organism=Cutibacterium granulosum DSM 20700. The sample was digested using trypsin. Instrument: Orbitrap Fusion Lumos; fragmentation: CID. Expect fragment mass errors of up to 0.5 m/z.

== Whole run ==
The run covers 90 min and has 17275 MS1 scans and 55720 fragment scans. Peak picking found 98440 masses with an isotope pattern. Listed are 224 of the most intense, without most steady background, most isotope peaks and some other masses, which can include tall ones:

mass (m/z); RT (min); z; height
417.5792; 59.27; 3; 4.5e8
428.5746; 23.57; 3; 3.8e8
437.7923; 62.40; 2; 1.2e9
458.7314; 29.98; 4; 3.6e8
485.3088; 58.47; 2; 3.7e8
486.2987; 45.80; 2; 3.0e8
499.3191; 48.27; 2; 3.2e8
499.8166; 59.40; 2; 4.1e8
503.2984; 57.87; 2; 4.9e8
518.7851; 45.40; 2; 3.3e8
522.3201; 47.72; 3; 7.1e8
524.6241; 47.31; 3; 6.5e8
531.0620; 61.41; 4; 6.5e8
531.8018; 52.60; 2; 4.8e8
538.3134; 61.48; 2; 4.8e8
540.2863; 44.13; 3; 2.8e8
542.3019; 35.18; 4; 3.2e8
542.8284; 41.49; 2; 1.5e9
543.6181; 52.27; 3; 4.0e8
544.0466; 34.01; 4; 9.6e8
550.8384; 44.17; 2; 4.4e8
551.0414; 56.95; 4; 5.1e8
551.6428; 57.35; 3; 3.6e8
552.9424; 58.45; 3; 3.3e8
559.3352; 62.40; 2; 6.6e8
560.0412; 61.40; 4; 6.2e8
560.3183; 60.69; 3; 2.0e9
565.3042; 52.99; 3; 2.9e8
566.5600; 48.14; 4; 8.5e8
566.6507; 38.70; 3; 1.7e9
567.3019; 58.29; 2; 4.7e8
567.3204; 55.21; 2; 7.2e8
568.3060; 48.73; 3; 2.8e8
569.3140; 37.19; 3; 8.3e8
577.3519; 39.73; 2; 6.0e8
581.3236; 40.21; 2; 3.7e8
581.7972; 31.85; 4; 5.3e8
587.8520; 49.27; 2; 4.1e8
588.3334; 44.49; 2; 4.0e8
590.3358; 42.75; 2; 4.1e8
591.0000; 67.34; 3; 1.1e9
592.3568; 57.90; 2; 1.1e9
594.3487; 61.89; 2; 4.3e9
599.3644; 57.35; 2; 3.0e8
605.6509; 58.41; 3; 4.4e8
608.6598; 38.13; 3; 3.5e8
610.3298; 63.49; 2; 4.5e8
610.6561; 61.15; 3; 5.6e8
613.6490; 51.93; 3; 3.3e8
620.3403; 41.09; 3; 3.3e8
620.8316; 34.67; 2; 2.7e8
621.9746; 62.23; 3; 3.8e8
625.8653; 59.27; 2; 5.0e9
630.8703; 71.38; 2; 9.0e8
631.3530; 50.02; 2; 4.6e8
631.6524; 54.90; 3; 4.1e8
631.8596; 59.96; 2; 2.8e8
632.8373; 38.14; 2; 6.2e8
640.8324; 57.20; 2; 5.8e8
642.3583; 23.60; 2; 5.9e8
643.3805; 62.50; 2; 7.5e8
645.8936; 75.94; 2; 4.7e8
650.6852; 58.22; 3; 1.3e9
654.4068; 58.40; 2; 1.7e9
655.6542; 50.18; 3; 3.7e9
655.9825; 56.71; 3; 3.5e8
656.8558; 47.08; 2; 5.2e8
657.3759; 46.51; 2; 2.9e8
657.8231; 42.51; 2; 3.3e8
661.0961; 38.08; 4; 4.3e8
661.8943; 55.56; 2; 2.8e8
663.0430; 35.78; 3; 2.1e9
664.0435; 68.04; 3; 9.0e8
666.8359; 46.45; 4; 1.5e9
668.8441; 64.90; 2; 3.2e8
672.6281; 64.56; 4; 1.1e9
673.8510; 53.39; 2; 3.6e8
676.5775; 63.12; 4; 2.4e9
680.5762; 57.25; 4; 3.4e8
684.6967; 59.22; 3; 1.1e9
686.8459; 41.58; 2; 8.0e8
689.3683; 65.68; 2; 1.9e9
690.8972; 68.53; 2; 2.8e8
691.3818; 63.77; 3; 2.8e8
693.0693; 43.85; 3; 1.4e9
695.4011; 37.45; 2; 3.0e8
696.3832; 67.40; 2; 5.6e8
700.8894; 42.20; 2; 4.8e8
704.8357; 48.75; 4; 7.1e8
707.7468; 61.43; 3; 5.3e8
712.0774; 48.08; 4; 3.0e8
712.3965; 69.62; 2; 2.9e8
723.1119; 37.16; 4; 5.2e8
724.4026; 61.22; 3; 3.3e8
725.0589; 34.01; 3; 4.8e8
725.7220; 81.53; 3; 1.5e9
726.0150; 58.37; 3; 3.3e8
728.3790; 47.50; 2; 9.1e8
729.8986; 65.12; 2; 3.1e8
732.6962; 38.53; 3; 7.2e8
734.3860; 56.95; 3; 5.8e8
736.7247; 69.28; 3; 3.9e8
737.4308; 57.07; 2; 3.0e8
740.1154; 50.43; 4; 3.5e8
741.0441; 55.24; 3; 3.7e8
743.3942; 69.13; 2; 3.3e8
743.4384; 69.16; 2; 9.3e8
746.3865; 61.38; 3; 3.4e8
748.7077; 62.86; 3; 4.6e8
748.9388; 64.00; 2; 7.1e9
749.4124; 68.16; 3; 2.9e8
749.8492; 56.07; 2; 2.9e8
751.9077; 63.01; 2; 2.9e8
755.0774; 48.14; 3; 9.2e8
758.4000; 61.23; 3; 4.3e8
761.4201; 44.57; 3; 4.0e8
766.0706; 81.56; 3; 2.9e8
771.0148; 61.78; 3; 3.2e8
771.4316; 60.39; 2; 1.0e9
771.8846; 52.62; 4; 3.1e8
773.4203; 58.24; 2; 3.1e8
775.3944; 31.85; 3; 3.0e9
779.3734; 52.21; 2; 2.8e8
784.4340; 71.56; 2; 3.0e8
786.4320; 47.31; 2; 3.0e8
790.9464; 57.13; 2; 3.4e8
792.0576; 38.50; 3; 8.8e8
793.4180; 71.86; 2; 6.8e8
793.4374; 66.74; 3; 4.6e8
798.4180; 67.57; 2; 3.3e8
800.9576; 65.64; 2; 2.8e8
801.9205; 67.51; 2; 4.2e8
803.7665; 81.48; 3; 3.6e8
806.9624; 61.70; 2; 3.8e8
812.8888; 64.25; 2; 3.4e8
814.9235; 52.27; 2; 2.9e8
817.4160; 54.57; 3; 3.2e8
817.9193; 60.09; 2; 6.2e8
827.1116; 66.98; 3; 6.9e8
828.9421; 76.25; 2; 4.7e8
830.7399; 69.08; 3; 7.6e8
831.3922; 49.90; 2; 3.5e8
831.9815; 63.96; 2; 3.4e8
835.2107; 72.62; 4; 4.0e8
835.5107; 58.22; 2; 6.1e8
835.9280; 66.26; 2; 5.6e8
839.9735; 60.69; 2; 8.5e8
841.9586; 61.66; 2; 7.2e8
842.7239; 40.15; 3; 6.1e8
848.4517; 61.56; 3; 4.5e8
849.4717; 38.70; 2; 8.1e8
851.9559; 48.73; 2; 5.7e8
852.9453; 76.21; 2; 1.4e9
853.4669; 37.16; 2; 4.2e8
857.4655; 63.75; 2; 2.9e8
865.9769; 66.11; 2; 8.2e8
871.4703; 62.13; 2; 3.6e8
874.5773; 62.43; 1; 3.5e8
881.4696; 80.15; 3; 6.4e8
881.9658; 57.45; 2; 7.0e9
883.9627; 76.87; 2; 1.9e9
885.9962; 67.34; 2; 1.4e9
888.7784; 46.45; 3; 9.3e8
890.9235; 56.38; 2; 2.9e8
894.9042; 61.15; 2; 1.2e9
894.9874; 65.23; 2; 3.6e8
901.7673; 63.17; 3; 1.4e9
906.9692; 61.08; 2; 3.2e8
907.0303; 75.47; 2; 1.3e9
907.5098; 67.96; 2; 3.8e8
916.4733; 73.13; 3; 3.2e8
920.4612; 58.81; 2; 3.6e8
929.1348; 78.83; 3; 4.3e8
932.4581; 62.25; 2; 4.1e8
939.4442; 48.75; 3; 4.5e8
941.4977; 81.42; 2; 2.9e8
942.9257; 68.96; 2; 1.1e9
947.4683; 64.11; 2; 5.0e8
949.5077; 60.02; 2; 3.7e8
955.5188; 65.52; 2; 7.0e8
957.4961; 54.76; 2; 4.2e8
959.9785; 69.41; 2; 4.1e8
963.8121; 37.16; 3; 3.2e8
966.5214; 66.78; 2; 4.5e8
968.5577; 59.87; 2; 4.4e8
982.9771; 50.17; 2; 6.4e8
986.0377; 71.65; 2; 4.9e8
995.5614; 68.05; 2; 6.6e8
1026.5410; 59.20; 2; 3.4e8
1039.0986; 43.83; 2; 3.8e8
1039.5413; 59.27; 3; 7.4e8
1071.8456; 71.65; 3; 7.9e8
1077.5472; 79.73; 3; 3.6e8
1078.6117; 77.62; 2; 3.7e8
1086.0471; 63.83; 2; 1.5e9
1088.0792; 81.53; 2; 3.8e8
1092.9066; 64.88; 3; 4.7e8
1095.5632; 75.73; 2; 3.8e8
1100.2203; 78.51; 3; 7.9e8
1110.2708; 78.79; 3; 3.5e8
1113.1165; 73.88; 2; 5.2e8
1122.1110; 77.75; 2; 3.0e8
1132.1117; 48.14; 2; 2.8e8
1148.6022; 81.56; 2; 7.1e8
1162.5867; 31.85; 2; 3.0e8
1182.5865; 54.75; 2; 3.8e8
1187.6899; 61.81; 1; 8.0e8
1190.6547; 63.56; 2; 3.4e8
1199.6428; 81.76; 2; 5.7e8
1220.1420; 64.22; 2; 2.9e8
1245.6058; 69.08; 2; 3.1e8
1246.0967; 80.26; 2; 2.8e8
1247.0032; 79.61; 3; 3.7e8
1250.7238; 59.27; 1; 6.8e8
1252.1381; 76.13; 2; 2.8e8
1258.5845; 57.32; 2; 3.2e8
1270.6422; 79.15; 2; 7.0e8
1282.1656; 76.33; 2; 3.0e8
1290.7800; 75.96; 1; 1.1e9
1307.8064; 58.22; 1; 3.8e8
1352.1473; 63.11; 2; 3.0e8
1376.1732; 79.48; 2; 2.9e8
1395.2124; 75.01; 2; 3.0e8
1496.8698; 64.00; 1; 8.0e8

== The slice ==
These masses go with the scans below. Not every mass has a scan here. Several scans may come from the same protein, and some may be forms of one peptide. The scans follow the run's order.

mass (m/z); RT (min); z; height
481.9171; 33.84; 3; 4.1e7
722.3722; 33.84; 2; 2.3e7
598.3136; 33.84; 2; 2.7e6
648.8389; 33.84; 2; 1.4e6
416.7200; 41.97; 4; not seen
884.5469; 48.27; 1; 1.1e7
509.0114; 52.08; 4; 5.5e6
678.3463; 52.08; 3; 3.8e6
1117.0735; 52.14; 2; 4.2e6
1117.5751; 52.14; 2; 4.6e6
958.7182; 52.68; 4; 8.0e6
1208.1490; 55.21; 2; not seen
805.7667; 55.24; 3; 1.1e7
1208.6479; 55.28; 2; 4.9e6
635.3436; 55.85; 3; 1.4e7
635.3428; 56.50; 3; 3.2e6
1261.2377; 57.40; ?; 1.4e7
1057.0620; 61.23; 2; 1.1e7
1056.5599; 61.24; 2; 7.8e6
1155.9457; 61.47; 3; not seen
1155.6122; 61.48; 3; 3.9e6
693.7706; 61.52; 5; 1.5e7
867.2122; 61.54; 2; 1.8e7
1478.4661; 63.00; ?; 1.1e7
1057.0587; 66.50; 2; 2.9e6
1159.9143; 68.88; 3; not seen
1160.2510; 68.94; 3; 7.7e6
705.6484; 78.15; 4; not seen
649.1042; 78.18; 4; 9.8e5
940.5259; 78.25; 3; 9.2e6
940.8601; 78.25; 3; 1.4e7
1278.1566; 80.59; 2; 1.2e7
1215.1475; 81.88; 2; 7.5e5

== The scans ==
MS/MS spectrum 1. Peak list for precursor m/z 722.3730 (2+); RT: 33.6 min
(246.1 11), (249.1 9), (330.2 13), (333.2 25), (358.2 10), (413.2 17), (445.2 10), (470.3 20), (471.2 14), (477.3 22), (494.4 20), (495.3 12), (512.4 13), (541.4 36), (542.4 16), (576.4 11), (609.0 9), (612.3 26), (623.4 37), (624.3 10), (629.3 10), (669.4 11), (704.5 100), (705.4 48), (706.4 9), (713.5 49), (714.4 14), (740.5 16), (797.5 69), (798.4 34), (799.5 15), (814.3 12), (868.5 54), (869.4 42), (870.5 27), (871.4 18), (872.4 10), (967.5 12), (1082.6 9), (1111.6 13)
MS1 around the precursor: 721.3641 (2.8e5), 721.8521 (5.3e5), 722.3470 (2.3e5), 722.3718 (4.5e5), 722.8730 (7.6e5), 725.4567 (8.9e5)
Sequence: FTLDVAGQAAHSAR, probability 99%
Annotated peaks: {"b7": 704.5, "y8": 797.5, "y9": 868.5, "prec-H2O^2+": 713.5, "b7 iso1": 705.4, "y5": 541.4, "y8 iso1": 798.4, "y6": 612.3, "y3": 333.2, "b4": 477.3, "y4": 470.3, "y5 iso1": 542.4, "y7": 740.5, "b11": 1111.6, "y10": 967.5, "y2": 246.1, "b5": 576.4, "b6-H2O": 629.3, "b2": 249.1, "y11": 1082.6}

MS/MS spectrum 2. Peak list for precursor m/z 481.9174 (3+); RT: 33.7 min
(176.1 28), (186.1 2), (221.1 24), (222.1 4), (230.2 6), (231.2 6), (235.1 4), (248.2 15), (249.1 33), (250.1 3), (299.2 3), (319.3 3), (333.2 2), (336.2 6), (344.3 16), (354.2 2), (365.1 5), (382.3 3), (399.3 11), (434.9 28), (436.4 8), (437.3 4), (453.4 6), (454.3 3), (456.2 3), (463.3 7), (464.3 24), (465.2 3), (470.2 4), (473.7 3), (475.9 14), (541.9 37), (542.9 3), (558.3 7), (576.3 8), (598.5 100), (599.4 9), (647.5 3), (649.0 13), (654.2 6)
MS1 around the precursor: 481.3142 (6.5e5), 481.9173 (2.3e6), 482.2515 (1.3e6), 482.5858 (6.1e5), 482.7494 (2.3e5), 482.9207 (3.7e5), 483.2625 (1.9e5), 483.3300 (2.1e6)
The same neutral mass as scan 1, at another charge and at about the same time. The peaks in common include scan 1's b2, b5, y3 and y4.
Sequence: FTLDVAGQAAHSAR, probability 99%
Annotated peaks: {"y12^2+": 598.5, "y11^2+": 541.9, "b2": 249.1, "y9^2+": 434.9, "a2": 221.1, "y13^2+": 649.0, "y8^2+ or y12^3+": 399.3, "b5": 576.3, "b5-H2O": 558.3, "y4": 470.2, "b6": 647.5, "y3": 333.2}

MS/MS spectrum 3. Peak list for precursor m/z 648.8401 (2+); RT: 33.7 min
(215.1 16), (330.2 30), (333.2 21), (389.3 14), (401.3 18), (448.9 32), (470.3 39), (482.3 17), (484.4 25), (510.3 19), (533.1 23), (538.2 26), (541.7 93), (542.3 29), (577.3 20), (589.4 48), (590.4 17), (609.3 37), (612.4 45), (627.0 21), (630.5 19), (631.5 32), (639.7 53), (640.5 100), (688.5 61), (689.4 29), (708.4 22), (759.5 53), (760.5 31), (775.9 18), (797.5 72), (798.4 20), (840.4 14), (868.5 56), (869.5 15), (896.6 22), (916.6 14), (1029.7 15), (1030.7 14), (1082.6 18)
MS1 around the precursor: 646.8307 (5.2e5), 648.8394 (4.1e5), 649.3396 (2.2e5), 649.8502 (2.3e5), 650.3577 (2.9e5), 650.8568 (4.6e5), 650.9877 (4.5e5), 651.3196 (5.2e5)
Compared with scan 1, the neutral mass is about 147.07 Da lighter. The two peak together, so the shorter may have broken off the longer in the ion source. Shared peaks include scan 1's y3, y4, y6, y8, y9 and y11. Moved by the same mass: scan 1's b4 to 330.2 (b3 here).
Sequence: TLDVAGQAAHSAR, probability 99%
Annotated peaks: {"y8": 797.5, "y9": 868.5, "prec-H2O^2+": 639.7, "y6": 612.4, "y4": 470.3, "b3": 330.2, "y10^2+": 484.4, "y3": 333.2, "y8 iso1": 798.4, "y11": 1082.6, "a4": 401.3, "b5-H2O": 482.3, "b2": 215.1, "y9 iso1": 869.5}

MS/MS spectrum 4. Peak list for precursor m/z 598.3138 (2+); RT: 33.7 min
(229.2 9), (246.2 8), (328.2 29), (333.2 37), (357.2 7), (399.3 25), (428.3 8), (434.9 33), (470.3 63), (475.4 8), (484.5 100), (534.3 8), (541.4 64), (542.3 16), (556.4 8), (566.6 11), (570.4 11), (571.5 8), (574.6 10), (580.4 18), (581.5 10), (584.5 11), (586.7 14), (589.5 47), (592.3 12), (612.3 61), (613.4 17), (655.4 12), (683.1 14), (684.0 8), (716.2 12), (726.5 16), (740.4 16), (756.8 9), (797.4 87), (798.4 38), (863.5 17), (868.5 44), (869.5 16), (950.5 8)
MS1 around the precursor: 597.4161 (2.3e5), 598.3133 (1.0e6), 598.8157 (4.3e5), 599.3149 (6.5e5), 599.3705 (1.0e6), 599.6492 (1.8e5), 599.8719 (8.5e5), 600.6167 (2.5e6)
Compared with scan 3, the neutral mass is about 101.05 Da lighter. The two peak together, so the shorter may have broken off the longer in the ion source. The peaks in common include that scan's y3, y4, y6, y8, y9 and y10^2+. Moved by the same mass: that scan's b3 to 229.2 (b2 here).
Sequence: LDVAGQAAHSAR, probability 99%
Annotated peaks: {"y10^2+": 484.5, "y8": 797.4, "y5": 541.4, "y4": 470.3, "y6": 612.3, "prec-H2O^2+": 589.5, "y9": 868.5, "y8 iso1": 798.4, "y3": 333.2, "y9^2+": 434.9, "b3": 328.2, "b4": 399.3, "y6 iso1": 613.4, "b9": 863.5, "y7": 740.4, "b8": 726.5, "y9 iso1": 869.5, "y5 iso1": 542.3, "b7": 655.4, "b6": 584.5, "b2": 229.2, "a6": 556.4, "a5": 428.3, "y2": 246.2}

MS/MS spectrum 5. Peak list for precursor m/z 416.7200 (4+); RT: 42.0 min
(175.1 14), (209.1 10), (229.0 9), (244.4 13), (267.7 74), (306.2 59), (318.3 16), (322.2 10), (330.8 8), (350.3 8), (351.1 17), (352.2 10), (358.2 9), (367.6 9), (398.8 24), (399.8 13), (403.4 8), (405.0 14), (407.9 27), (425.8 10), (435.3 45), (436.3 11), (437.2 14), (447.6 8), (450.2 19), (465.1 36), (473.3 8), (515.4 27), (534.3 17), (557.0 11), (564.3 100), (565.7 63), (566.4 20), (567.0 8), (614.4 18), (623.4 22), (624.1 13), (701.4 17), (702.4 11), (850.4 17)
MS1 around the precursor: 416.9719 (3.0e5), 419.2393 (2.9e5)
Sequence: PAHLDTTNLHELFR, probability 99%
Annotated peaks: {"y4": 564.3, "b5^2+": 267.7, "y9^2+": 565.7, "b3": 306.2, "y3": 435.3, "y7^2+": 465.1, "y8^2+": 515.4, "y6^2+": 407.9, "y10^2+": 623.4, "b5": 534.3, "y5": 701.4, "b8": 850.4, "b6^2+": 318.3, "y1": 175.1, "y3 iso1": 436.3, "y9-H2O^2+": 557.0, "y2": 322.2, "b8^2+": 425.8, "b9-H2O^2+": 473.3}

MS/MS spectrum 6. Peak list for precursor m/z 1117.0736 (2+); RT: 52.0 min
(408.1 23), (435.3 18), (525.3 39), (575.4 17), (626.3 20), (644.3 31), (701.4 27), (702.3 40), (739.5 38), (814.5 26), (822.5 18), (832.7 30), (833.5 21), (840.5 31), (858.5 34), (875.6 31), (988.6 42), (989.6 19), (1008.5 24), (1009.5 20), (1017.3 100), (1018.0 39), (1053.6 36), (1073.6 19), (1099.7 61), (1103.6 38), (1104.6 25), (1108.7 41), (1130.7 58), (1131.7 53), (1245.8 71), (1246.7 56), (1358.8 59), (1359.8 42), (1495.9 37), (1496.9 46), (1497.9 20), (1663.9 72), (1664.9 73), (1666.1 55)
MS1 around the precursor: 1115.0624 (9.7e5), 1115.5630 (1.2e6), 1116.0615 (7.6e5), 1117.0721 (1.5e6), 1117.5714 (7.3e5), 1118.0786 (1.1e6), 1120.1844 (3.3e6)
Compared with scan 5, this peptide measures about 569.28 Da heavier. Shared peaks include scan 5's y3 and y5. Shifted by that mass: that scan's b3 to 875.6 (b9 here), b5 to 1103.6 (b11 here).
Sequence: SLPSANPAHLDTTNLHELFR, probability 99%
Annotated peaks: {"y18^2+": 1017.3, "y14 iso1": 1664.9, "y14": 1663.9, "y10": 1245.8, "y11": 1358.8, "y9": 1130.7, "y10 iso1": 1246.7, "y9 iso1": 1131.7, "y11 iso1": 1359.8, "b10": 988.6, "b11": 1103.6, "y12": 1495.9, "b9-NH3": 858.5, "b9": 875.6, "y14^2+": 832.7, "y5": 701.4, "y6": 814.5, "b11 iso1": 1104.6, "y19^2+": 1073.6, "b10 iso1": 989.6, "y3": 435.3}

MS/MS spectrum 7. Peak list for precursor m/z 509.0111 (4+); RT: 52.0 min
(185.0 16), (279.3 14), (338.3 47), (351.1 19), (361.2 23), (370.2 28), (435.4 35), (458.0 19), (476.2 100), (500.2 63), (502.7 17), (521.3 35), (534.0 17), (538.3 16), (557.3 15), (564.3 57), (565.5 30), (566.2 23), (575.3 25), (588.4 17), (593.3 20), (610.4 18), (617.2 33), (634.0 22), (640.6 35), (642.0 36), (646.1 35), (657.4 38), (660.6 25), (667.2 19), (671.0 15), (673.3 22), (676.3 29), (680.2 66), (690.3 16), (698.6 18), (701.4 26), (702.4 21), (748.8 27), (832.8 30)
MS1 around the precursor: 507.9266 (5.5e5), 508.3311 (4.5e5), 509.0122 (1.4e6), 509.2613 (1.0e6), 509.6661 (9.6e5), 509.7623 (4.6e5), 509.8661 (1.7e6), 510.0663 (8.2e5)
Compared with scan 6, this peptide measures about 200.12 Da lighter. Shared peaks include that scan's y3, y5 and y14^2+.
Sequence: PSANPAHLDTTNLHELFR, probability 99%
Annotated peaks: {"y11^2+": 680.2, "y4": 564.3, "b7^2+": 338.3, "b7-H2O": 657.4, "y17^3+": 646.1, "b6-NH3": 521.3, "y3": 435.4, "y16^3+": 617.2, "y14^2+": 832.8, "b4": 370.2, "y12^2+": 748.8, "y5": 701.4, "y9^2+": 566.2, "b13^2+": 667.2, "b12^2+": 610.4, "b10^2+": 502.7, "b15^3+": 534.0, "b6": 538.3, "b2": 185.0, "y11-H2O^2+": 671.0}

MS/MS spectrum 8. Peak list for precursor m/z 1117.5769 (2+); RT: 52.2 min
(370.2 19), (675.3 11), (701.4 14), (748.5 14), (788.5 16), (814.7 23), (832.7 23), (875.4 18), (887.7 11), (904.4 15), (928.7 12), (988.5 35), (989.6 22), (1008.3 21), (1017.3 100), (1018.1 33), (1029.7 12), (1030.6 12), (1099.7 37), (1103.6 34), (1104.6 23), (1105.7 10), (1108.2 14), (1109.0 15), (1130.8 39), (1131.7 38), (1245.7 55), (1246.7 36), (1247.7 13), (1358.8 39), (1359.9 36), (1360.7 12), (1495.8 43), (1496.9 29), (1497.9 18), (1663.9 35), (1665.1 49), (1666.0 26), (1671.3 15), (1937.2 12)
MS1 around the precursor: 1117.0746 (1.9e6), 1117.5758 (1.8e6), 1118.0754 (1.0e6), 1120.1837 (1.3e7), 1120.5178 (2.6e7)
Sequence: SLPSANPAHLDTTNLHELFR at M+1, probability 98%
Annotated peaks: {"y18^2+": 1017.3, "y10": 1245.7, "y12": 1495.8, "y11": 1358.8, "y9": 1130.8, "y10 iso1": 1246.7, "y11 iso1": 1359.9, "b10": 988.5, "y14": 1663.9, "b11": 1103.6, "y12 iso1": 1496.9, "b11 iso1": 1104.6, "y14^2+": 832.7, "y6": 814.7, "b10 iso1": 989.6, "y18-H2O^2+": 1008.3, "b9": 875.4, "prec-NH3^2+": 1109.0, "y5": 701.4, "y12^2+": 748.5, "prec-H2O^2+": 1108.2, "y8": 1029.7, "y7": 928.7}

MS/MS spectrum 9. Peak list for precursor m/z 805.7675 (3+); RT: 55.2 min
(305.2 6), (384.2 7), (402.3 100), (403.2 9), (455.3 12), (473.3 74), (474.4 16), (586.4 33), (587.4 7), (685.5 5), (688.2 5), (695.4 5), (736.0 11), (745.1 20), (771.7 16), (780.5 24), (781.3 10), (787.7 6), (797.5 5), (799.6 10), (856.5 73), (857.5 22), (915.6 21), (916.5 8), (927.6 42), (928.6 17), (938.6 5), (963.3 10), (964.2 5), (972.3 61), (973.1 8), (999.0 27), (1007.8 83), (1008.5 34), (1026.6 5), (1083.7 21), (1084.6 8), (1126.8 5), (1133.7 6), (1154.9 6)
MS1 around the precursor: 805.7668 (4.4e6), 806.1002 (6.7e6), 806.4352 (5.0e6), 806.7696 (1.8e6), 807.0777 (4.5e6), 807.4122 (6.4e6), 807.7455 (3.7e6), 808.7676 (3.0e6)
Sequence: FREGLNATMLQAGVAGNVIAPSAK, probability 99%
Annotated peaks: {"y4": 402.3, "b20^2+": 1007.8, "y5": 473.3, "y9": 856.5, "b19^2+": 972.3, "y10": 927.6, "y6": 586.4, "b15^2+": 780.5, "y9 iso1": 857.5, "y12": 1083.7, "b18^2+": 915.6, "b14^2+": 745.1, "y10 iso1": 928.6, "y5 iso1": 474.4, "b14-H2O^2+": 736.0, "b19-H2O^2+": 963.3, "y8": 799.6, "y4 iso1": 403.2, "y12 iso1": 1084.6, "y6 iso1": 587.4, "y4-H2O": 384.2, "y13": 1154.9, "y3": 305.2, "b10": 1133.7, "b13^2+": 695.4, "y7": 685.5, "y11": 1026.6}

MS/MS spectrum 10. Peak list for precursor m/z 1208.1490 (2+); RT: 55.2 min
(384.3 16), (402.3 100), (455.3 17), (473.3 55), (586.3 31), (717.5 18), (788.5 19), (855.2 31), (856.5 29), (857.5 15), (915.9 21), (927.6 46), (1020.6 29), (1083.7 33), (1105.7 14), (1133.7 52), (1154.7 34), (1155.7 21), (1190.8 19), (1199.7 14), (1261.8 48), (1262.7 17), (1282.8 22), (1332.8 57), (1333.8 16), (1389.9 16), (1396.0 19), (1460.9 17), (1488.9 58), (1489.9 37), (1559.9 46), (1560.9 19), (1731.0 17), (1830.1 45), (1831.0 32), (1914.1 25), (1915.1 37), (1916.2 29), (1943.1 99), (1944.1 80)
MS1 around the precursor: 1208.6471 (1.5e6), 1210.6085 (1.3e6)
Same neutral mass as scan 9, in a different charge state and at about the same time. The peaks in common include that scan's b10, y4, y9, y10, y12 and y13.
Sequence: FREGLNATMLQAGVAGNVIAPSAK, probability 99%
Annotated peaks: {"y4": 402.3, "b19": 1943.1, "b19 iso1": 1944.1, "b14": 1488.9, "b12": 1332.8, "y5 or b4-NH3": 473.3, "b10": 1133.7, "b11": 1261.8, "y10": 927.6, "b15": 1559.9, "b18": 1830.1, "b14 iso1": 1489.9, "y13": 1154.7, "y12": 1083.7, "b18 iso1": 1831.0, "y6 or b5-NH3": 586.3, "y9": 856.5, "b9": 1020.6, "y14": 1282.8, "y13 iso1": 1155.7, "b15 iso1": 1560.9, "y15": 1396.0, "b7": 788.5, "b6": 717.5, "b17": 1731.0, "y5-H2O": 455.3, "b11 iso1": 1262.7, "a14": 1460.9, "b12 iso1": 1333.8, "b13": 1389.9, "y4-H2O": 384.3, "y9 iso1": 857.5, "a10": 1105.7}

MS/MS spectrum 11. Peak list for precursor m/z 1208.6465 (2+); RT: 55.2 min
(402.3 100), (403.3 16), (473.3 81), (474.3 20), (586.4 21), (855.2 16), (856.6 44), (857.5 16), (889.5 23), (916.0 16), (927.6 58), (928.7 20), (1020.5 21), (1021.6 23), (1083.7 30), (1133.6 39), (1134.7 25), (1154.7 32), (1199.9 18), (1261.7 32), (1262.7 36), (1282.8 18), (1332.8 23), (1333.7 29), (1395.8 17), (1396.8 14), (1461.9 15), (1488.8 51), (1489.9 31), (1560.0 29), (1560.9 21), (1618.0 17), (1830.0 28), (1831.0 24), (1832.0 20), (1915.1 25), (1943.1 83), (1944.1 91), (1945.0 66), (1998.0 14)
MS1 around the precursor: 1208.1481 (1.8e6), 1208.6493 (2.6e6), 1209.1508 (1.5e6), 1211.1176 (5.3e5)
Sequence: FREGLNATMLQAGVAGNVIAPSAK at M+1, probability 85%
Annotated peaks: {"y4": 402.3, "b19 iso1": 1944.1, "b19": 1943.1, "y5 or b4-NH3": 473.3, "y10": 927.6, "b14": 1488.8, "y9": 856.6, "b10": 1133.6, "b11": 1261.7, "y13": 1154.7, "b14 iso1": 1489.9, "y12": 1083.7, "b15": 1560.0, "b18": 1830.0, "a19": 1915.1, "b18 iso1": 1831.0, "b12": 1332.8, "b8": 889.5, "b9": 1020.5, "y6 or b5-NH3": 586.4, "b15 iso1": 1560.9, "y10 iso1": 928.7, "y14": 1282.8, "y15": 1395.8, "y4 iso1": 403.3, "y9 iso1": 857.5, "y15 iso1": 1396.8}

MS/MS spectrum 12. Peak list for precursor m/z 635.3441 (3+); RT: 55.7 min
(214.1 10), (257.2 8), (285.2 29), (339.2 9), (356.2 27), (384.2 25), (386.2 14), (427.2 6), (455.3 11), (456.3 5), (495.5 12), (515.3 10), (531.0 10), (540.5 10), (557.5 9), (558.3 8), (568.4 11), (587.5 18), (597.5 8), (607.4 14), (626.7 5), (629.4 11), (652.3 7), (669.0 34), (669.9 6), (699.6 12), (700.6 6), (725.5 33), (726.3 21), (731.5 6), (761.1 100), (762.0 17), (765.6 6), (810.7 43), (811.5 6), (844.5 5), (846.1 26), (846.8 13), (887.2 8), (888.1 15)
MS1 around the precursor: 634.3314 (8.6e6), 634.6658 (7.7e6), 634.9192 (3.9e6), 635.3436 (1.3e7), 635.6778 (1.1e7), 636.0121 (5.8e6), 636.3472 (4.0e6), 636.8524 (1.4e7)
Sequence: GGVAVALYLASHLHEPNR, probability 99%
Annotated peaks: {"y13^2+": 761.1, "y14^2+": 810.7, "y11^2+": 669.0, "y12^2+": 725.5, "b4": 285.2, "a5": 356.2, "y15^2+": 846.1, "b5": 384.2, "y10^2+": 587.5, "y3": 386.2, "y8^2+": 495.5, "b7": 568.4, "prec-H2O^3+": 629.4, "b6": 455.3, "y4": 515.3, "y9^2+": 531.0, "b3": 214.1, "y16^3+": 597.5, "a4": 257.2, "y5": 652.3, "a6": 427.2, "b8": 731.5, "y6": 765.6, "b9": 844.5}

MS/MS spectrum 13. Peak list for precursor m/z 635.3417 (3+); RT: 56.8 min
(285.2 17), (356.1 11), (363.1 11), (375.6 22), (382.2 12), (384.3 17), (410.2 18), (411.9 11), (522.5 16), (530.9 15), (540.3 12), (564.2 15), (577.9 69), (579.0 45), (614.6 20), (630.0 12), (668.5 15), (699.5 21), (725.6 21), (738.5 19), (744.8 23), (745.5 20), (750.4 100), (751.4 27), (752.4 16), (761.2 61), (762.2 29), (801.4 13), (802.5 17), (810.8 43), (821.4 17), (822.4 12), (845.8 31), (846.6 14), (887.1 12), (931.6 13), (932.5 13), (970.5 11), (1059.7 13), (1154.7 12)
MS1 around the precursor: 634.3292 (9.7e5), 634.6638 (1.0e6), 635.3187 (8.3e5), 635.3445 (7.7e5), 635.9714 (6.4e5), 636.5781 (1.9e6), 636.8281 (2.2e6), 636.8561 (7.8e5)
Same precursor as scan 12. Recurring here: that scan's b4, b5, y9^2+, y12^2+, y13^2+, y14^2+ and y15^2+.
Sequence: GGVAVALYLASHLHEPNR, probability 90%
Annotated peaks: {"y13^2+": 761.2, "y14^2+": 810.8, "y15^2+": 845.8, "y12^2+": 725.6, "b5": 384.3, "b4": 285.2, "y9^2+": 530.9, "y14-H2O^2+": 801.4}

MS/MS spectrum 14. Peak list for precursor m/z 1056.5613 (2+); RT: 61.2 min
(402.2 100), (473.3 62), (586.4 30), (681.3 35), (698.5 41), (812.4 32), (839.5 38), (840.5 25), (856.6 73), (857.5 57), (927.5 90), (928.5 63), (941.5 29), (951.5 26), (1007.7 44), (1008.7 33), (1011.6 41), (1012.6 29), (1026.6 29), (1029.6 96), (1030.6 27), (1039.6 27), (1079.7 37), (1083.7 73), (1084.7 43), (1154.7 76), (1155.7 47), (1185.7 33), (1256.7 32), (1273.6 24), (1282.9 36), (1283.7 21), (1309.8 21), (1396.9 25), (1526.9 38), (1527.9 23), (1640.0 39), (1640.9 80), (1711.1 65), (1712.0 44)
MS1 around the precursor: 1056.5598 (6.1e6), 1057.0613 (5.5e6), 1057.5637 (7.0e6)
Against scan 9, the neutral mass is about 303.17 Da lighter. Shared peaks include scan 9's y4, y5, y9, y10, y11, y12 and y13.
Sequence: EGLNATMLQAGVAGNVIAPSAK, probability 99%
Annotated peaks: {"y4": 402.2, "b10": 1029.6, "y10": 927.5, "y13": 1154.7, "y9": 856.6, "y12": 1083.7, "b18": 1711.1, "y10 iso1": 928.5, "y5": 473.3, "y13 iso1": 1155.7, "b18 iso1": 1712.0, "y12 iso1": 1084.7, "b10-H2O": 1011.6, "y15^2+": 698.5, "b17": 1640.0, "y16": 1526.9, "y14": 1282.9, "b12": 1185.7, "b8-H2O": 812.4, "b13": 1256.7, "b6 or y6": 586.4, "b9-NH3": 941.5, "y11": 1026.6, "b10 iso1": 1030.6, "y16 iso1": 1527.9}

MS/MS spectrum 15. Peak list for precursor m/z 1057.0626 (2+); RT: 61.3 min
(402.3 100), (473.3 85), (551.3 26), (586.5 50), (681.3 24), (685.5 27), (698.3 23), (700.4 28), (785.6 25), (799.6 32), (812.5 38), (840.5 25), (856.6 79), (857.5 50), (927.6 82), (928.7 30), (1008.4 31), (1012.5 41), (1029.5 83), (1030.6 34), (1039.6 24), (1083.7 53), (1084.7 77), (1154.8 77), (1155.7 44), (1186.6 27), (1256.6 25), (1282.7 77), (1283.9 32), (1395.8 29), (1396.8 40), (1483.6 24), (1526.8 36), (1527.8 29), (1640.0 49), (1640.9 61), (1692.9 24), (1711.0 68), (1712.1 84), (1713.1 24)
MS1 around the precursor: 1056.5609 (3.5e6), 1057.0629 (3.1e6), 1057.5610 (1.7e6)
Sequence: EGLNATMLQAGVAGNVIAPSAK at M+1, probability 98%
Annotated peaks: {"y4": 402.3, "y5": 473.3, "b18 iso1": 1712.1, "b10": 1029.5, "y10": 927.6, "y9": 856.6, "y13": 1154.8, "y14": 1282.7, "b18": 1711.0, "b17 iso1": 1640.9, "y12": 1083.7, "y6": 586.5, "y9 iso1": 857.5, "b17": 1640.0, "y13 iso1": 1155.7, "b10-NH3": 1012.5, "b8-H2O": 812.5, "b16 or y16": 1526.8, "b10 iso1": 1030.6, "y8": 799.6, "y14 iso1": 1283.9, "y10 iso1": 928.7, "y15": 1395.8, "b7-NH3": 700.4, "y7": 685.5, "b13": 1256.6, "b18-H2O": 1692.9}

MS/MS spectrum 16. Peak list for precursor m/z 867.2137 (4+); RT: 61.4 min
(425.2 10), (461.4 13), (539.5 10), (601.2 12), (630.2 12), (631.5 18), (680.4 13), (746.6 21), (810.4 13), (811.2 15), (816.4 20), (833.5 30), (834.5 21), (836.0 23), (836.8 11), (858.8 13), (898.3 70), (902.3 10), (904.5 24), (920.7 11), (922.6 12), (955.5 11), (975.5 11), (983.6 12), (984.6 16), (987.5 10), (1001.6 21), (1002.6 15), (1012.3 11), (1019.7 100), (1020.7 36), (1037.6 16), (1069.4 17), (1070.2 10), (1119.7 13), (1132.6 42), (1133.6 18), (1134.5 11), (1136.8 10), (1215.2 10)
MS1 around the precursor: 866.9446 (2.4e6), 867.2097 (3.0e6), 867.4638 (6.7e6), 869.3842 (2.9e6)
Sequence: VLIAGHLDTVPIVDNLPSHVHTVDGEEYLVGR at M+1, probability 55%
Annotated peaks: {"b10": 1019.7, "y16^2+": 898.3, "b10 iso1": 1020.7, "y8-H2O": 904.5, "b16^2+": 836.0, "b10-H2O": 1001.6, "y22^3+": 816.4, "y19^2+": 1069.4, "y9": 1037.6, "b10-H2O iso1": 1002.6, "b23^3+ or y22-H2O^3+": 810.4, "y8": 922.6, "b9": 920.7, "y10": 1136.8}

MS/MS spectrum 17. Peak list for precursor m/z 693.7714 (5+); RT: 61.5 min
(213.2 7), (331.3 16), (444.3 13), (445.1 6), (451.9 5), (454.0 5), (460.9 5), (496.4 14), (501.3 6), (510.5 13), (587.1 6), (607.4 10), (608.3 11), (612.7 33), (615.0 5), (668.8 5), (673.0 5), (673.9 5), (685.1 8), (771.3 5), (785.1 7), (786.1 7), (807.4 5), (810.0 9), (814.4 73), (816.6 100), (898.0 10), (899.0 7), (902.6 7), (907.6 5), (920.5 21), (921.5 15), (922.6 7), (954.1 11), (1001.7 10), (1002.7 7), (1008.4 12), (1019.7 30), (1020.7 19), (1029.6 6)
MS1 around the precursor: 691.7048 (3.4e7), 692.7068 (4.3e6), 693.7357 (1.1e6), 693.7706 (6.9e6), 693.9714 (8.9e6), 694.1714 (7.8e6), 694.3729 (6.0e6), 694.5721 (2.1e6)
Sequence: VLIAGHLDTVPIVDNLPSHVHTVDGEEYLVGR, probability 90%
Annotated peaks: {"b10": 1019.7, "b9": 920.5, "b10 iso1": 1020.7, "y3": 331.3, "b9 iso1": 921.5, "y4": 444.3, "b10^2+": 510.5, "y16^2+": 898.0, "b10-H2O": 1001.7, "y5": 607.4, "b2": 213.2, "b9-H2O": 902.6, "b10-H2O iso1": 1002.7, "b9^2+": 460.9}

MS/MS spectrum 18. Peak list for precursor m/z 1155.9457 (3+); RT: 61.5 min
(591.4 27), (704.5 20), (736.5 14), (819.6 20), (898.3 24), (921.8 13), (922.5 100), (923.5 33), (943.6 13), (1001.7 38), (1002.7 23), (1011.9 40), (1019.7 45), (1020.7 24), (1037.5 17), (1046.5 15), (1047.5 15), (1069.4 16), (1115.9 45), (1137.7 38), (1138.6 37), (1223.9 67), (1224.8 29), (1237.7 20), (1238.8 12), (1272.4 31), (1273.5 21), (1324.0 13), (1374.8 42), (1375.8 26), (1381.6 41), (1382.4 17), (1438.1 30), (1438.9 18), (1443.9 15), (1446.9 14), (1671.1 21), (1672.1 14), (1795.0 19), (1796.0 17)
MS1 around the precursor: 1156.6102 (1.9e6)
Sequence: VLIAGHLDTVPIVDN[Deamidated]LPSHVHTVDGEEYLVGR, probability 60%
Annotated peaks: {"y8": 922.5, "y22^2+": 1223.9, "b10": 1019.7, "y12": 1374.8, "y25^2+": 1381.6, "y18^2+": 1011.9, "b10-H2O": 1001.7, "y8 iso1": 923.5, "y26^2+": 1438.1, "b6": 591.4, "y12 iso1": 1375.8, "y16^2+": 898.3, "b10 iso1": 1020.7, "b10-H2O iso1": 1002.7, "b7": 704.5, "y11": 1237.7, "b8": 819.6, "y16": 1795.0, "y16 iso1": 1796.0, "y9": 1037.5, "y19^2+": 1069.4, "b14": 1443.9, "y6": 736.5, "y25^3+": 921.8, "y24^2+": 1324.0, "y11 iso1": 1238.8}

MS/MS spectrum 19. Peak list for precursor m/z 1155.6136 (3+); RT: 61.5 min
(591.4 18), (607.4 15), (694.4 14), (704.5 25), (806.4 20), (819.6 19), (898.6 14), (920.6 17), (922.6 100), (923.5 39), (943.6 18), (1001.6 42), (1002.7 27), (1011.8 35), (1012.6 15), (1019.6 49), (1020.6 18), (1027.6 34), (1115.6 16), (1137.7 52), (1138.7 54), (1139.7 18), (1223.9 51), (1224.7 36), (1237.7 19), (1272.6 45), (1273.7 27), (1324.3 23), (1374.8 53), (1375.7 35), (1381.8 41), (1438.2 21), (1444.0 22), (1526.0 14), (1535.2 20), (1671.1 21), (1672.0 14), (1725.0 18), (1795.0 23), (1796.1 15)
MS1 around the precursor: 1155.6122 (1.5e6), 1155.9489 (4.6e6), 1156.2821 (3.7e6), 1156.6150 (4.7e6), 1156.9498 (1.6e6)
The same neutral mass as scan 17, in a different charge state and at about the same time. Recurring here: that scan's b9, b10 and y5.
Sequence: VLIAGHLDTVPIVDNLPSHVHTVDGEEYLVGR, probability 90%
Annotated peaks: {"y8": 922.6, "y12": 1374.8, "y22^2+": 1223.9, "b10": 1019.6, "b24^2+": 1272.6, "b10-H2O": 1001.6, "y8 iso1": 923.5, "y12 iso1": 1375.7, "y18^2+": 1011.8, "b10-H2O iso1": 1002.7, "b7": 704.5, "y16": 1795.0, "b14": 1444.0, "b16": 1671.1, "y26^2+": 1438.2, "y28^2+": 1535.2, "b8": 819.6, "y11": 1237.7, "b6": 591.4, "b9": 920.6, "y16 iso1": 1796.1, "y5": 607.4, "b16 iso1": 1672.0, "y28-H2O^2+": 1526.0}

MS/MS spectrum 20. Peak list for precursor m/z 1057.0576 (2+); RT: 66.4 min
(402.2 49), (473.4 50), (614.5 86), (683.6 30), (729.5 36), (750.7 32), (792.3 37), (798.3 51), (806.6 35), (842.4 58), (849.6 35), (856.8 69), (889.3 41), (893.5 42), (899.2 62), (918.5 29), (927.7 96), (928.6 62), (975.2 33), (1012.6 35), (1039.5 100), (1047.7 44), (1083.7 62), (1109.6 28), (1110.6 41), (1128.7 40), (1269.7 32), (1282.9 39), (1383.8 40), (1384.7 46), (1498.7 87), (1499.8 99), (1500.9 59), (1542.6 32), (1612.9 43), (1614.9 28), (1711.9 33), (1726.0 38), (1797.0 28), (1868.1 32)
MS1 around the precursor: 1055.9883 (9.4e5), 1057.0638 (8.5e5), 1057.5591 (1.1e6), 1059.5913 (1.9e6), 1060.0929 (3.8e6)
Relative to scan 14, the neutral mass is about 0.99 Da heavier. The peaks in common include that scan's y4, y5, y9, y10, y12 and y14.
Sequence: EGLN[Deamidated]ATMLQAGVAGNVIAPSAK, probability 70%
Annotated peaks: {"y10": 927.7, "y9": 856.8, "y12": 1083.7, "y10 iso1": 928.6, "y5": 473.4, "y4": 402.2, "y14": 1282.9, "b10-H2O": 1012.6, "b18": 1711.9, "y19-NH3": 1797.0}

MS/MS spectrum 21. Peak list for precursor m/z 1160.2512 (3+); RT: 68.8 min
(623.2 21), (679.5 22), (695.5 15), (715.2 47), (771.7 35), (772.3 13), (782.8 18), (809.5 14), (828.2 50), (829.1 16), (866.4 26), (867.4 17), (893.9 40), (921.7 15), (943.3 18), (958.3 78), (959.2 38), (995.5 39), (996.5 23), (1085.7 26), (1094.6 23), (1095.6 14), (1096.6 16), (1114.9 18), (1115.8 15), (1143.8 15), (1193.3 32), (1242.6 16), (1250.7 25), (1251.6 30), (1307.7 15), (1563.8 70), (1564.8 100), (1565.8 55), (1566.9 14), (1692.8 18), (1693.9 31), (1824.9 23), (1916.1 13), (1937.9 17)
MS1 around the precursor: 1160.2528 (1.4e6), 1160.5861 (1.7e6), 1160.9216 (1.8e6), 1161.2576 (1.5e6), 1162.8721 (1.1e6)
Sequence: IAAARPDLLHADLAILMEPTDGVVEGGC[Carbamidomethyl]QGTMR at M+1, probability 90%
Annotated peaks: {"b18^2+": 958.3, "y15": 1563.8, "b16^2+": 828.2, "b14^2+": 715.2, "b17^2+": 893.9, "y9": 995.5, "b15^2+": 771.7, "y8": 866.4, "y12": 1250.7, "y10": 1094.6, "y9 iso1": 996.5, "b13^2+": 679.5, "b12^2+": 623.2, "b21^2+": 1114.9, "y15^2+": 782.8, "y16": 1692.8, "y8 iso1": 867.4, "b24^2+": 1242.6, "b9": 921.7, "b7": 695.5, "y7": 809.5, "y10 iso1": 1095.6}

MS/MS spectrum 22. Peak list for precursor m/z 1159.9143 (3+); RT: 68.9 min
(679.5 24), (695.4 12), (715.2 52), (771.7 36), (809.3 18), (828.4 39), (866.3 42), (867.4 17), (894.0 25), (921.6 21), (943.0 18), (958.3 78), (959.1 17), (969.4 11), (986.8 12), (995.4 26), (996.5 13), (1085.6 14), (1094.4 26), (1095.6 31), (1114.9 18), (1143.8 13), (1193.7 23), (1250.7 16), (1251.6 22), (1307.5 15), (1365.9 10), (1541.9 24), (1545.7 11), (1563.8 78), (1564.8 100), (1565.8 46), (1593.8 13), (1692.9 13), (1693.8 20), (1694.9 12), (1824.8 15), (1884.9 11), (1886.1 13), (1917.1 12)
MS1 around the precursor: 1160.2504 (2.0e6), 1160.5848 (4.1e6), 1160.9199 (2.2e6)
Sequence: IAAARPDLLHADLAILMEPTDGVVEGGC[Carbamidomethyl]QGTMR, probability 90%
Annotated peaks: {"b18^2+": 958.3, "y15": 1563.8, "b14^2+": 715.2, "y8": 866.3, "b16^2+": 828.4, "b15^2+": 771.7, "y10": 1094.4, "y9": 995.4, "b15": 1541.9, "b13^2+": 679.5, "y11": 1193.7, "b9": 921.6, "y7": 809.3, "b21^2+": 1114.9, "y8 iso1": 867.4, "y12": 1250.7, "y16": 1692.9, "y9 iso1": 996.5, "b7": 695.4, "y15-H2O": 1545.7, "y18^2+": 969.4, "y13": 1365.9}

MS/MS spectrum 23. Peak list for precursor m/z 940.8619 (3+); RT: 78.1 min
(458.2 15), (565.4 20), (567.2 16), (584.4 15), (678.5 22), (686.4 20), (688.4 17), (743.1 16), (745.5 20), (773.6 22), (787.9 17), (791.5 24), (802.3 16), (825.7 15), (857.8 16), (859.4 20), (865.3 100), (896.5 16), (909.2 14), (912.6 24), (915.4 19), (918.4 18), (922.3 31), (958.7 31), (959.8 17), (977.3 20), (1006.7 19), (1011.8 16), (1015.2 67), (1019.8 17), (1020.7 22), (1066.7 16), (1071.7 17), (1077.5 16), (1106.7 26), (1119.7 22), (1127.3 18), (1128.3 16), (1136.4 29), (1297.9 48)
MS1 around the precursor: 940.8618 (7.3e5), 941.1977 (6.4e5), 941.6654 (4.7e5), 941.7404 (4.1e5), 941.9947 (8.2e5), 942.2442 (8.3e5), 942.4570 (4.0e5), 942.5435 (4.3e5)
Sequence: LLPILQILSDWQQHDPHVLVEGLR at M+1, probability 75% or LLPILQILSDWQQ[Deamidated]HDPHVLVEGLR, probability 5% or LLPILQILSDWQ[Deamidated]QHDPHVLVEGLR, probability 5%
Deamidation and a 13C precursor both add about 1 Da.
Annotated peaks for the first candidate: {"y22^3+": 865.3, "y17^2+": 1015.2, "y16^2+": 958.7, "b10": 1106.7, "b7": 791.5, "b6": 678.5, "b7-H2O": 773.6, "y6": 686.4, "y15^2+": 915.4, "y18^2+": 1071.7, "y14^2+": 857.8}

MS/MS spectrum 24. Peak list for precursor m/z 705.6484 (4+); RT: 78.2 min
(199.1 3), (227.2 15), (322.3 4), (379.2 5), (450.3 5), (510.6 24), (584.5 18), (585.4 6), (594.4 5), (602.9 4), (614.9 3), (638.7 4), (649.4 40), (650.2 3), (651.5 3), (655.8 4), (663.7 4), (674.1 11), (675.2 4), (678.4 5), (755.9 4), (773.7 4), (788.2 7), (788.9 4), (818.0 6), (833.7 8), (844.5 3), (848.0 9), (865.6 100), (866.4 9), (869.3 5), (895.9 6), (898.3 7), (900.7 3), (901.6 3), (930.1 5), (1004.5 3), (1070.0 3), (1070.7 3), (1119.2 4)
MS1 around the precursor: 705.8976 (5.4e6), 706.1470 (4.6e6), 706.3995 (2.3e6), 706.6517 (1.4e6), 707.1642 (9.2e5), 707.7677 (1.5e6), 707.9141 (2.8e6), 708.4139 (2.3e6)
Sequence: LLPILQILSDWQQHDPHVLVEGLR, probability 60%
Annotated peaks: {"y22^3+": 865.6, "y9^2+": 510.6, "b2": 227.2, "b6": 678.4, "a2": 199.1}

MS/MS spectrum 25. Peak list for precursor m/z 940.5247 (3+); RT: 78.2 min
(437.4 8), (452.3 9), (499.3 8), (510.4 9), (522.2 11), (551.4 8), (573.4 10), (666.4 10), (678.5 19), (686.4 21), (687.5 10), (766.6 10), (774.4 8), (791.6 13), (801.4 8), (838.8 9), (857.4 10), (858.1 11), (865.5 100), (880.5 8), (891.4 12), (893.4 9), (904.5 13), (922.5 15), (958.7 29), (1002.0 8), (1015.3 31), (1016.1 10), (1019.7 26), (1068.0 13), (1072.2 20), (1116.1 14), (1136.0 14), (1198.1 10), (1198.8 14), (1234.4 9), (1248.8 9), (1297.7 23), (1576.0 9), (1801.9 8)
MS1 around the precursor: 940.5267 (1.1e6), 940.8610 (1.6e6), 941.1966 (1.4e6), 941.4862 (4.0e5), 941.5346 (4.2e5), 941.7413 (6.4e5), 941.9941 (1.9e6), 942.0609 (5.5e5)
Sequence: LLPILQILSDWQQHDPHVLVEGLR, probability 99%
Annotated peaks: {"y22^3+": 865.5, "y17^2+": 1015.3, "y16^2+": 958.7, "y9": 1019.7, "y22^2+": 1297.7, "y6": 686.4, "b6": 678.5, "y8": 922.5, "y19^2+": 1136.0, "b7": 791.6, "b18^2+": 1068.0, "y8-H2O or b8": 904.5, "y6 iso1": 687.5, "y5": 573.4, "y14^2+": 857.4, "y9^2+ or y13^3+": 510.4, "y21^2+": 1248.8, "b4": 437.4}

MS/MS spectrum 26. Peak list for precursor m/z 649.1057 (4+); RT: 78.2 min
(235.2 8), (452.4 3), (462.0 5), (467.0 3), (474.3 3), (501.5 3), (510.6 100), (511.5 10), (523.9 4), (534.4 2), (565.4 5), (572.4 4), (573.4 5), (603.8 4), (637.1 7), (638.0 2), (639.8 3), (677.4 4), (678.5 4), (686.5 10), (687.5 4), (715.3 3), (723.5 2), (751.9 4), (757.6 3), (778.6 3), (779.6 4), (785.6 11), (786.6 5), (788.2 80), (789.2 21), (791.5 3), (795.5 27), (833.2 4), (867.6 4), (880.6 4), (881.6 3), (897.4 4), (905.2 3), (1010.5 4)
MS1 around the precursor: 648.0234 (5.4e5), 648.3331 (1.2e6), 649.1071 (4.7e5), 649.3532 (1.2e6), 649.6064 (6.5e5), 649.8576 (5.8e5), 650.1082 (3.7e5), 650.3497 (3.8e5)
Against scan 25, the neutral mass is about 226.16 Da lighter. Shared peaks include scan 25's y5 and y6. Moved by the same mass: that scan's b6 to 452.4 (b4 here), b7 to 565.4 (b5 here).
Sequence: PILQILSDWQQHDPHVLVEGLR, probability 99%
Annotated peaks: {"y9^2+": 510.6, "b13^2+": 788.2, "y20^3+": 795.5, "y7": 785.6, "y6": 686.5, "b5": 565.4, "y5": 573.4, "y7 iso1": 786.6, "b6": 678.5, "b8": 880.6, "y6 iso1": 687.5, "y4": 474.3, "b4": 452.4, "b15^2+": 905.2, "b8 iso1": 881.6}

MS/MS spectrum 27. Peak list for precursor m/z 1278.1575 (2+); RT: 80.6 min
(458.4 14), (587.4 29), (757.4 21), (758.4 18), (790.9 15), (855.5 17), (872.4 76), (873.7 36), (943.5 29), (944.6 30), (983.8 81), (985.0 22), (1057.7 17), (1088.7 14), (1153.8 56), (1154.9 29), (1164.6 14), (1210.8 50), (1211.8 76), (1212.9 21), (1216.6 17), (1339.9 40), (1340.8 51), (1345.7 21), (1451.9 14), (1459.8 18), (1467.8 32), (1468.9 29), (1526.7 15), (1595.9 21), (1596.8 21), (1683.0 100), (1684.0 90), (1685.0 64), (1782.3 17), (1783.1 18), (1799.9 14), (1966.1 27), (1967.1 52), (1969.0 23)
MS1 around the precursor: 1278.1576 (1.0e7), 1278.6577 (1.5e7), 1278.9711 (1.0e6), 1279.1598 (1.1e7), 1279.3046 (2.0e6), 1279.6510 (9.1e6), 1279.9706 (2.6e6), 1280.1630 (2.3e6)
Sequence: DLVDFPSVSQQEGPLADAVEAVLR, probability 99%
Annotated peaks: {"y16": 1683.0, "y19^2+": 983.8, "y23-H2O^2+": 1211.8, "y8": 872.4, "y11": 1153.8, "y12": 1210.8, "y13": 1339.9, "y14": 1467.8, "y9": 943.5, "y14 iso1": 1468.9, "y11 iso1": 1154.9, "y5": 587.4, "y19": 1966.1, "b19": 1969.0, "b12": 1345.7, "y7": 757.4, "y15": 1595.9, "y15 iso1": 1596.8, "b11": 1216.6, "b8-H2O or y8-NH3": 855.5, "b10": 1088.7, "y4": 458.4}

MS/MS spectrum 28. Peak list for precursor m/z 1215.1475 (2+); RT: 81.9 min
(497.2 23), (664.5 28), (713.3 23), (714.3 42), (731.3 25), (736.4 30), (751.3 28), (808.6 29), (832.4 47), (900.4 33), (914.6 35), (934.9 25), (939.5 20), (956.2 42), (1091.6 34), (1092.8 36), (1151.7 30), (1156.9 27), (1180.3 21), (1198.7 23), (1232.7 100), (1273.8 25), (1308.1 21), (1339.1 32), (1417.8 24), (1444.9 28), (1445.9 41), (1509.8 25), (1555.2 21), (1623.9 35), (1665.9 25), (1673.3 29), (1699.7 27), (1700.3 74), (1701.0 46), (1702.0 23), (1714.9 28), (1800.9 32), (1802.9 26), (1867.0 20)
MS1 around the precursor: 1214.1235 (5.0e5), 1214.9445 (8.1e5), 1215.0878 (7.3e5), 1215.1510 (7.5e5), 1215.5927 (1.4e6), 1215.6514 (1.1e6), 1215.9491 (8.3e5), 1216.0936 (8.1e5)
Sequence: LASLDETLAALVTWLDQDDVIK, probability 90%
Annotated peaks: {"y10": 1232.7, "y15": 1700.3, "y7": 832.4, "b9": 914.6, "y16": 1800.9, "y12": 1444.9}

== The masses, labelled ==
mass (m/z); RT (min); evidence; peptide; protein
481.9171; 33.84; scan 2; FTLDVAGQAAHSAR; Succinyl-diaminopimelate desuccinylase (U1GFT1)
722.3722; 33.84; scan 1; FTLDVAGQAAHSAR; Succinyl-diaminopimelate desuccinylase (U1GFT1)
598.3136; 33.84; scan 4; LDVAGQAAHSAR; Succinyl-diaminopimelate desuccinylase (U1GFT1)
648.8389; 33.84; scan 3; TLDVAGQAAHSAR; Succinyl-diaminopimelate desuccinylase (U1GFT1)
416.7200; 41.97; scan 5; PAHLDTTNLHELFR; Succinyl-diaminopimelate desuccinylase (U1GFT1)
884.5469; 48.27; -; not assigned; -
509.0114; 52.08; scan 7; PSANPAHLDTTNLHELFR; Succinyl-diaminopimelate desuccinylase (U1GFT1)
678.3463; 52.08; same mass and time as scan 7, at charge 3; PSANPAHLDTTNLHELFR; Succinyl-diaminopimelate desuccinylase (U1GFT1)
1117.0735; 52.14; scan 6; SLPSANPAHLDTTNLHELFR; Succinyl-diaminopimelate desuccinylase (U1GFT1)
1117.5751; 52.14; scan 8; SLPSANPAHLDTTNLHELFR at M+1; Succinyl-diaminopimelate desuccinylase (U1GFT1)
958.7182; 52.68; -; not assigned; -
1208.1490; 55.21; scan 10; FREGLNATMLQAGVAGNVIAPSAK; Succinyl-diaminopimelate desuccinylase (U1GFT1)
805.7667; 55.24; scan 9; FREGLNATMLQAGVAGNVIAPSAK; Succinyl-diaminopimelate desuccinylase (U1GFT1)
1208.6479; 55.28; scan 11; FREGLNATMLQAGVAGNVIAPSAK at M+1; Succinyl-diaminopimelate desuccinylase (U1GFT1)
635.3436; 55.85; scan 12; GGVAVALYLASHLHEPNR; Succinyl-diaminopimelate desuccinylase (U1GFT1)
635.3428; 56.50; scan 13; GGVAVALYLASHLHEPNR; Succinyl-diaminopimelate desuccinylase (U1GFT1)
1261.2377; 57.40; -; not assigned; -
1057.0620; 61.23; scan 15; EGLNATMLQAGVAGNVIAPSAK at M+1; Succinyl-diaminopimelate desuccinylase (U1GFT1)
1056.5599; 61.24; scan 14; EGLNATMLQAGVAGNVIAPSAK; Succinyl-diaminopimelate desuccinylase (U1GFT1)
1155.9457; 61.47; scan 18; VLIAGHLDTVPIVDN[Deamidated]LPSHVHTVDGEEYLVGR (uncertain); Succinyl-diaminopimelate desuccinylase (U1GFT1), if the peptide is right
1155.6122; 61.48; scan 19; VLIAGHLDTVPIVDNLPSHVHTVDGEEYLVGR; Succinyl-diaminopimelate desuccinylase (U1GFT1)
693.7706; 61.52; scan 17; VLIAGHLDTVPIVDNLPSHVHTVDGEEYLVGR; Succinyl-diaminopimelate desuccinylase (U1GFT1)
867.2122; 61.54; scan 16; VLIAGHLDTVPIVDNLPSHVHTVDGEEYLVGR at M+1 (uncertain); Succinyl-diaminopimelate desuccinylase (U1GFT1), if the peptide is right
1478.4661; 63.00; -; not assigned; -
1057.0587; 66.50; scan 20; EGLN[Deamidated]ATMLQAGVAGNVIAPSAK (uncertain); Succinyl-diaminopimelate desuccinylase (U1GFT1), if the peptide is right
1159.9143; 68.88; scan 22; IAAARPDLLHADLAILMEPTDGVVEGGC[Carbamidomethyl]QGTMR; Succinyl-diaminopimelate desuccinylase (U1GFT1)
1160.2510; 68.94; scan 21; IAAARPDLLHADLAILMEPTDGVVEGGC[Carbamidomethyl]QGTMR at M+1; Succinyl-diaminopimelate desuccinylase (U1GFT1)
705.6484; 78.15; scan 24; LLPILQILSDWQQHDPHVLVEGLR (uncertain); Succinyl-diaminopimelate desuccinylase (U1GFT1), if the peptide is right
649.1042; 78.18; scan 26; PILQILSDWQQHDPHVLVEGLR; Succinyl-diaminopimelate desuccinylase (U1GFT1)
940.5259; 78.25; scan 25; LLPILQILSDWQQHDPHVLVEGLR; Succinyl-diaminopimelate desuccinylase (U1GFT1)
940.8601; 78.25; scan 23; LLPILQILSDWQQHDPHVLVEGLR at M+1 (uncertain); Succinyl-diaminopimelate desuccinylase (U1GFT1)
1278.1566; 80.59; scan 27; DLVDFPSVSQQEGPLADAVEAVLR; Succinyl-diaminopimelate desuccinylase (U1GFT1)
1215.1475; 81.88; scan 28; LASLDETLAALVTWLDQDDVIK; Succinyl-diaminopimelate desuccinylase (U1GFT1)

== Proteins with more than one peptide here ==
- Scans 1, 2, 3, 4, 5, 6, 7, 8, 9, 10, 11, 12, 13, 14, 15, 17, 19, 21, 22, 23, 25, 26, 27 and 28: 15 peptides of Succinyl-diaminopimelate desuccinylase (H641_07572, U1GFT1). These scans cover residues 2-45, 71-102, 109-126, 148-194, 205-252 and 349-370 of its 378 residues. Scans 16, 18, 20 and 24 may belong here too.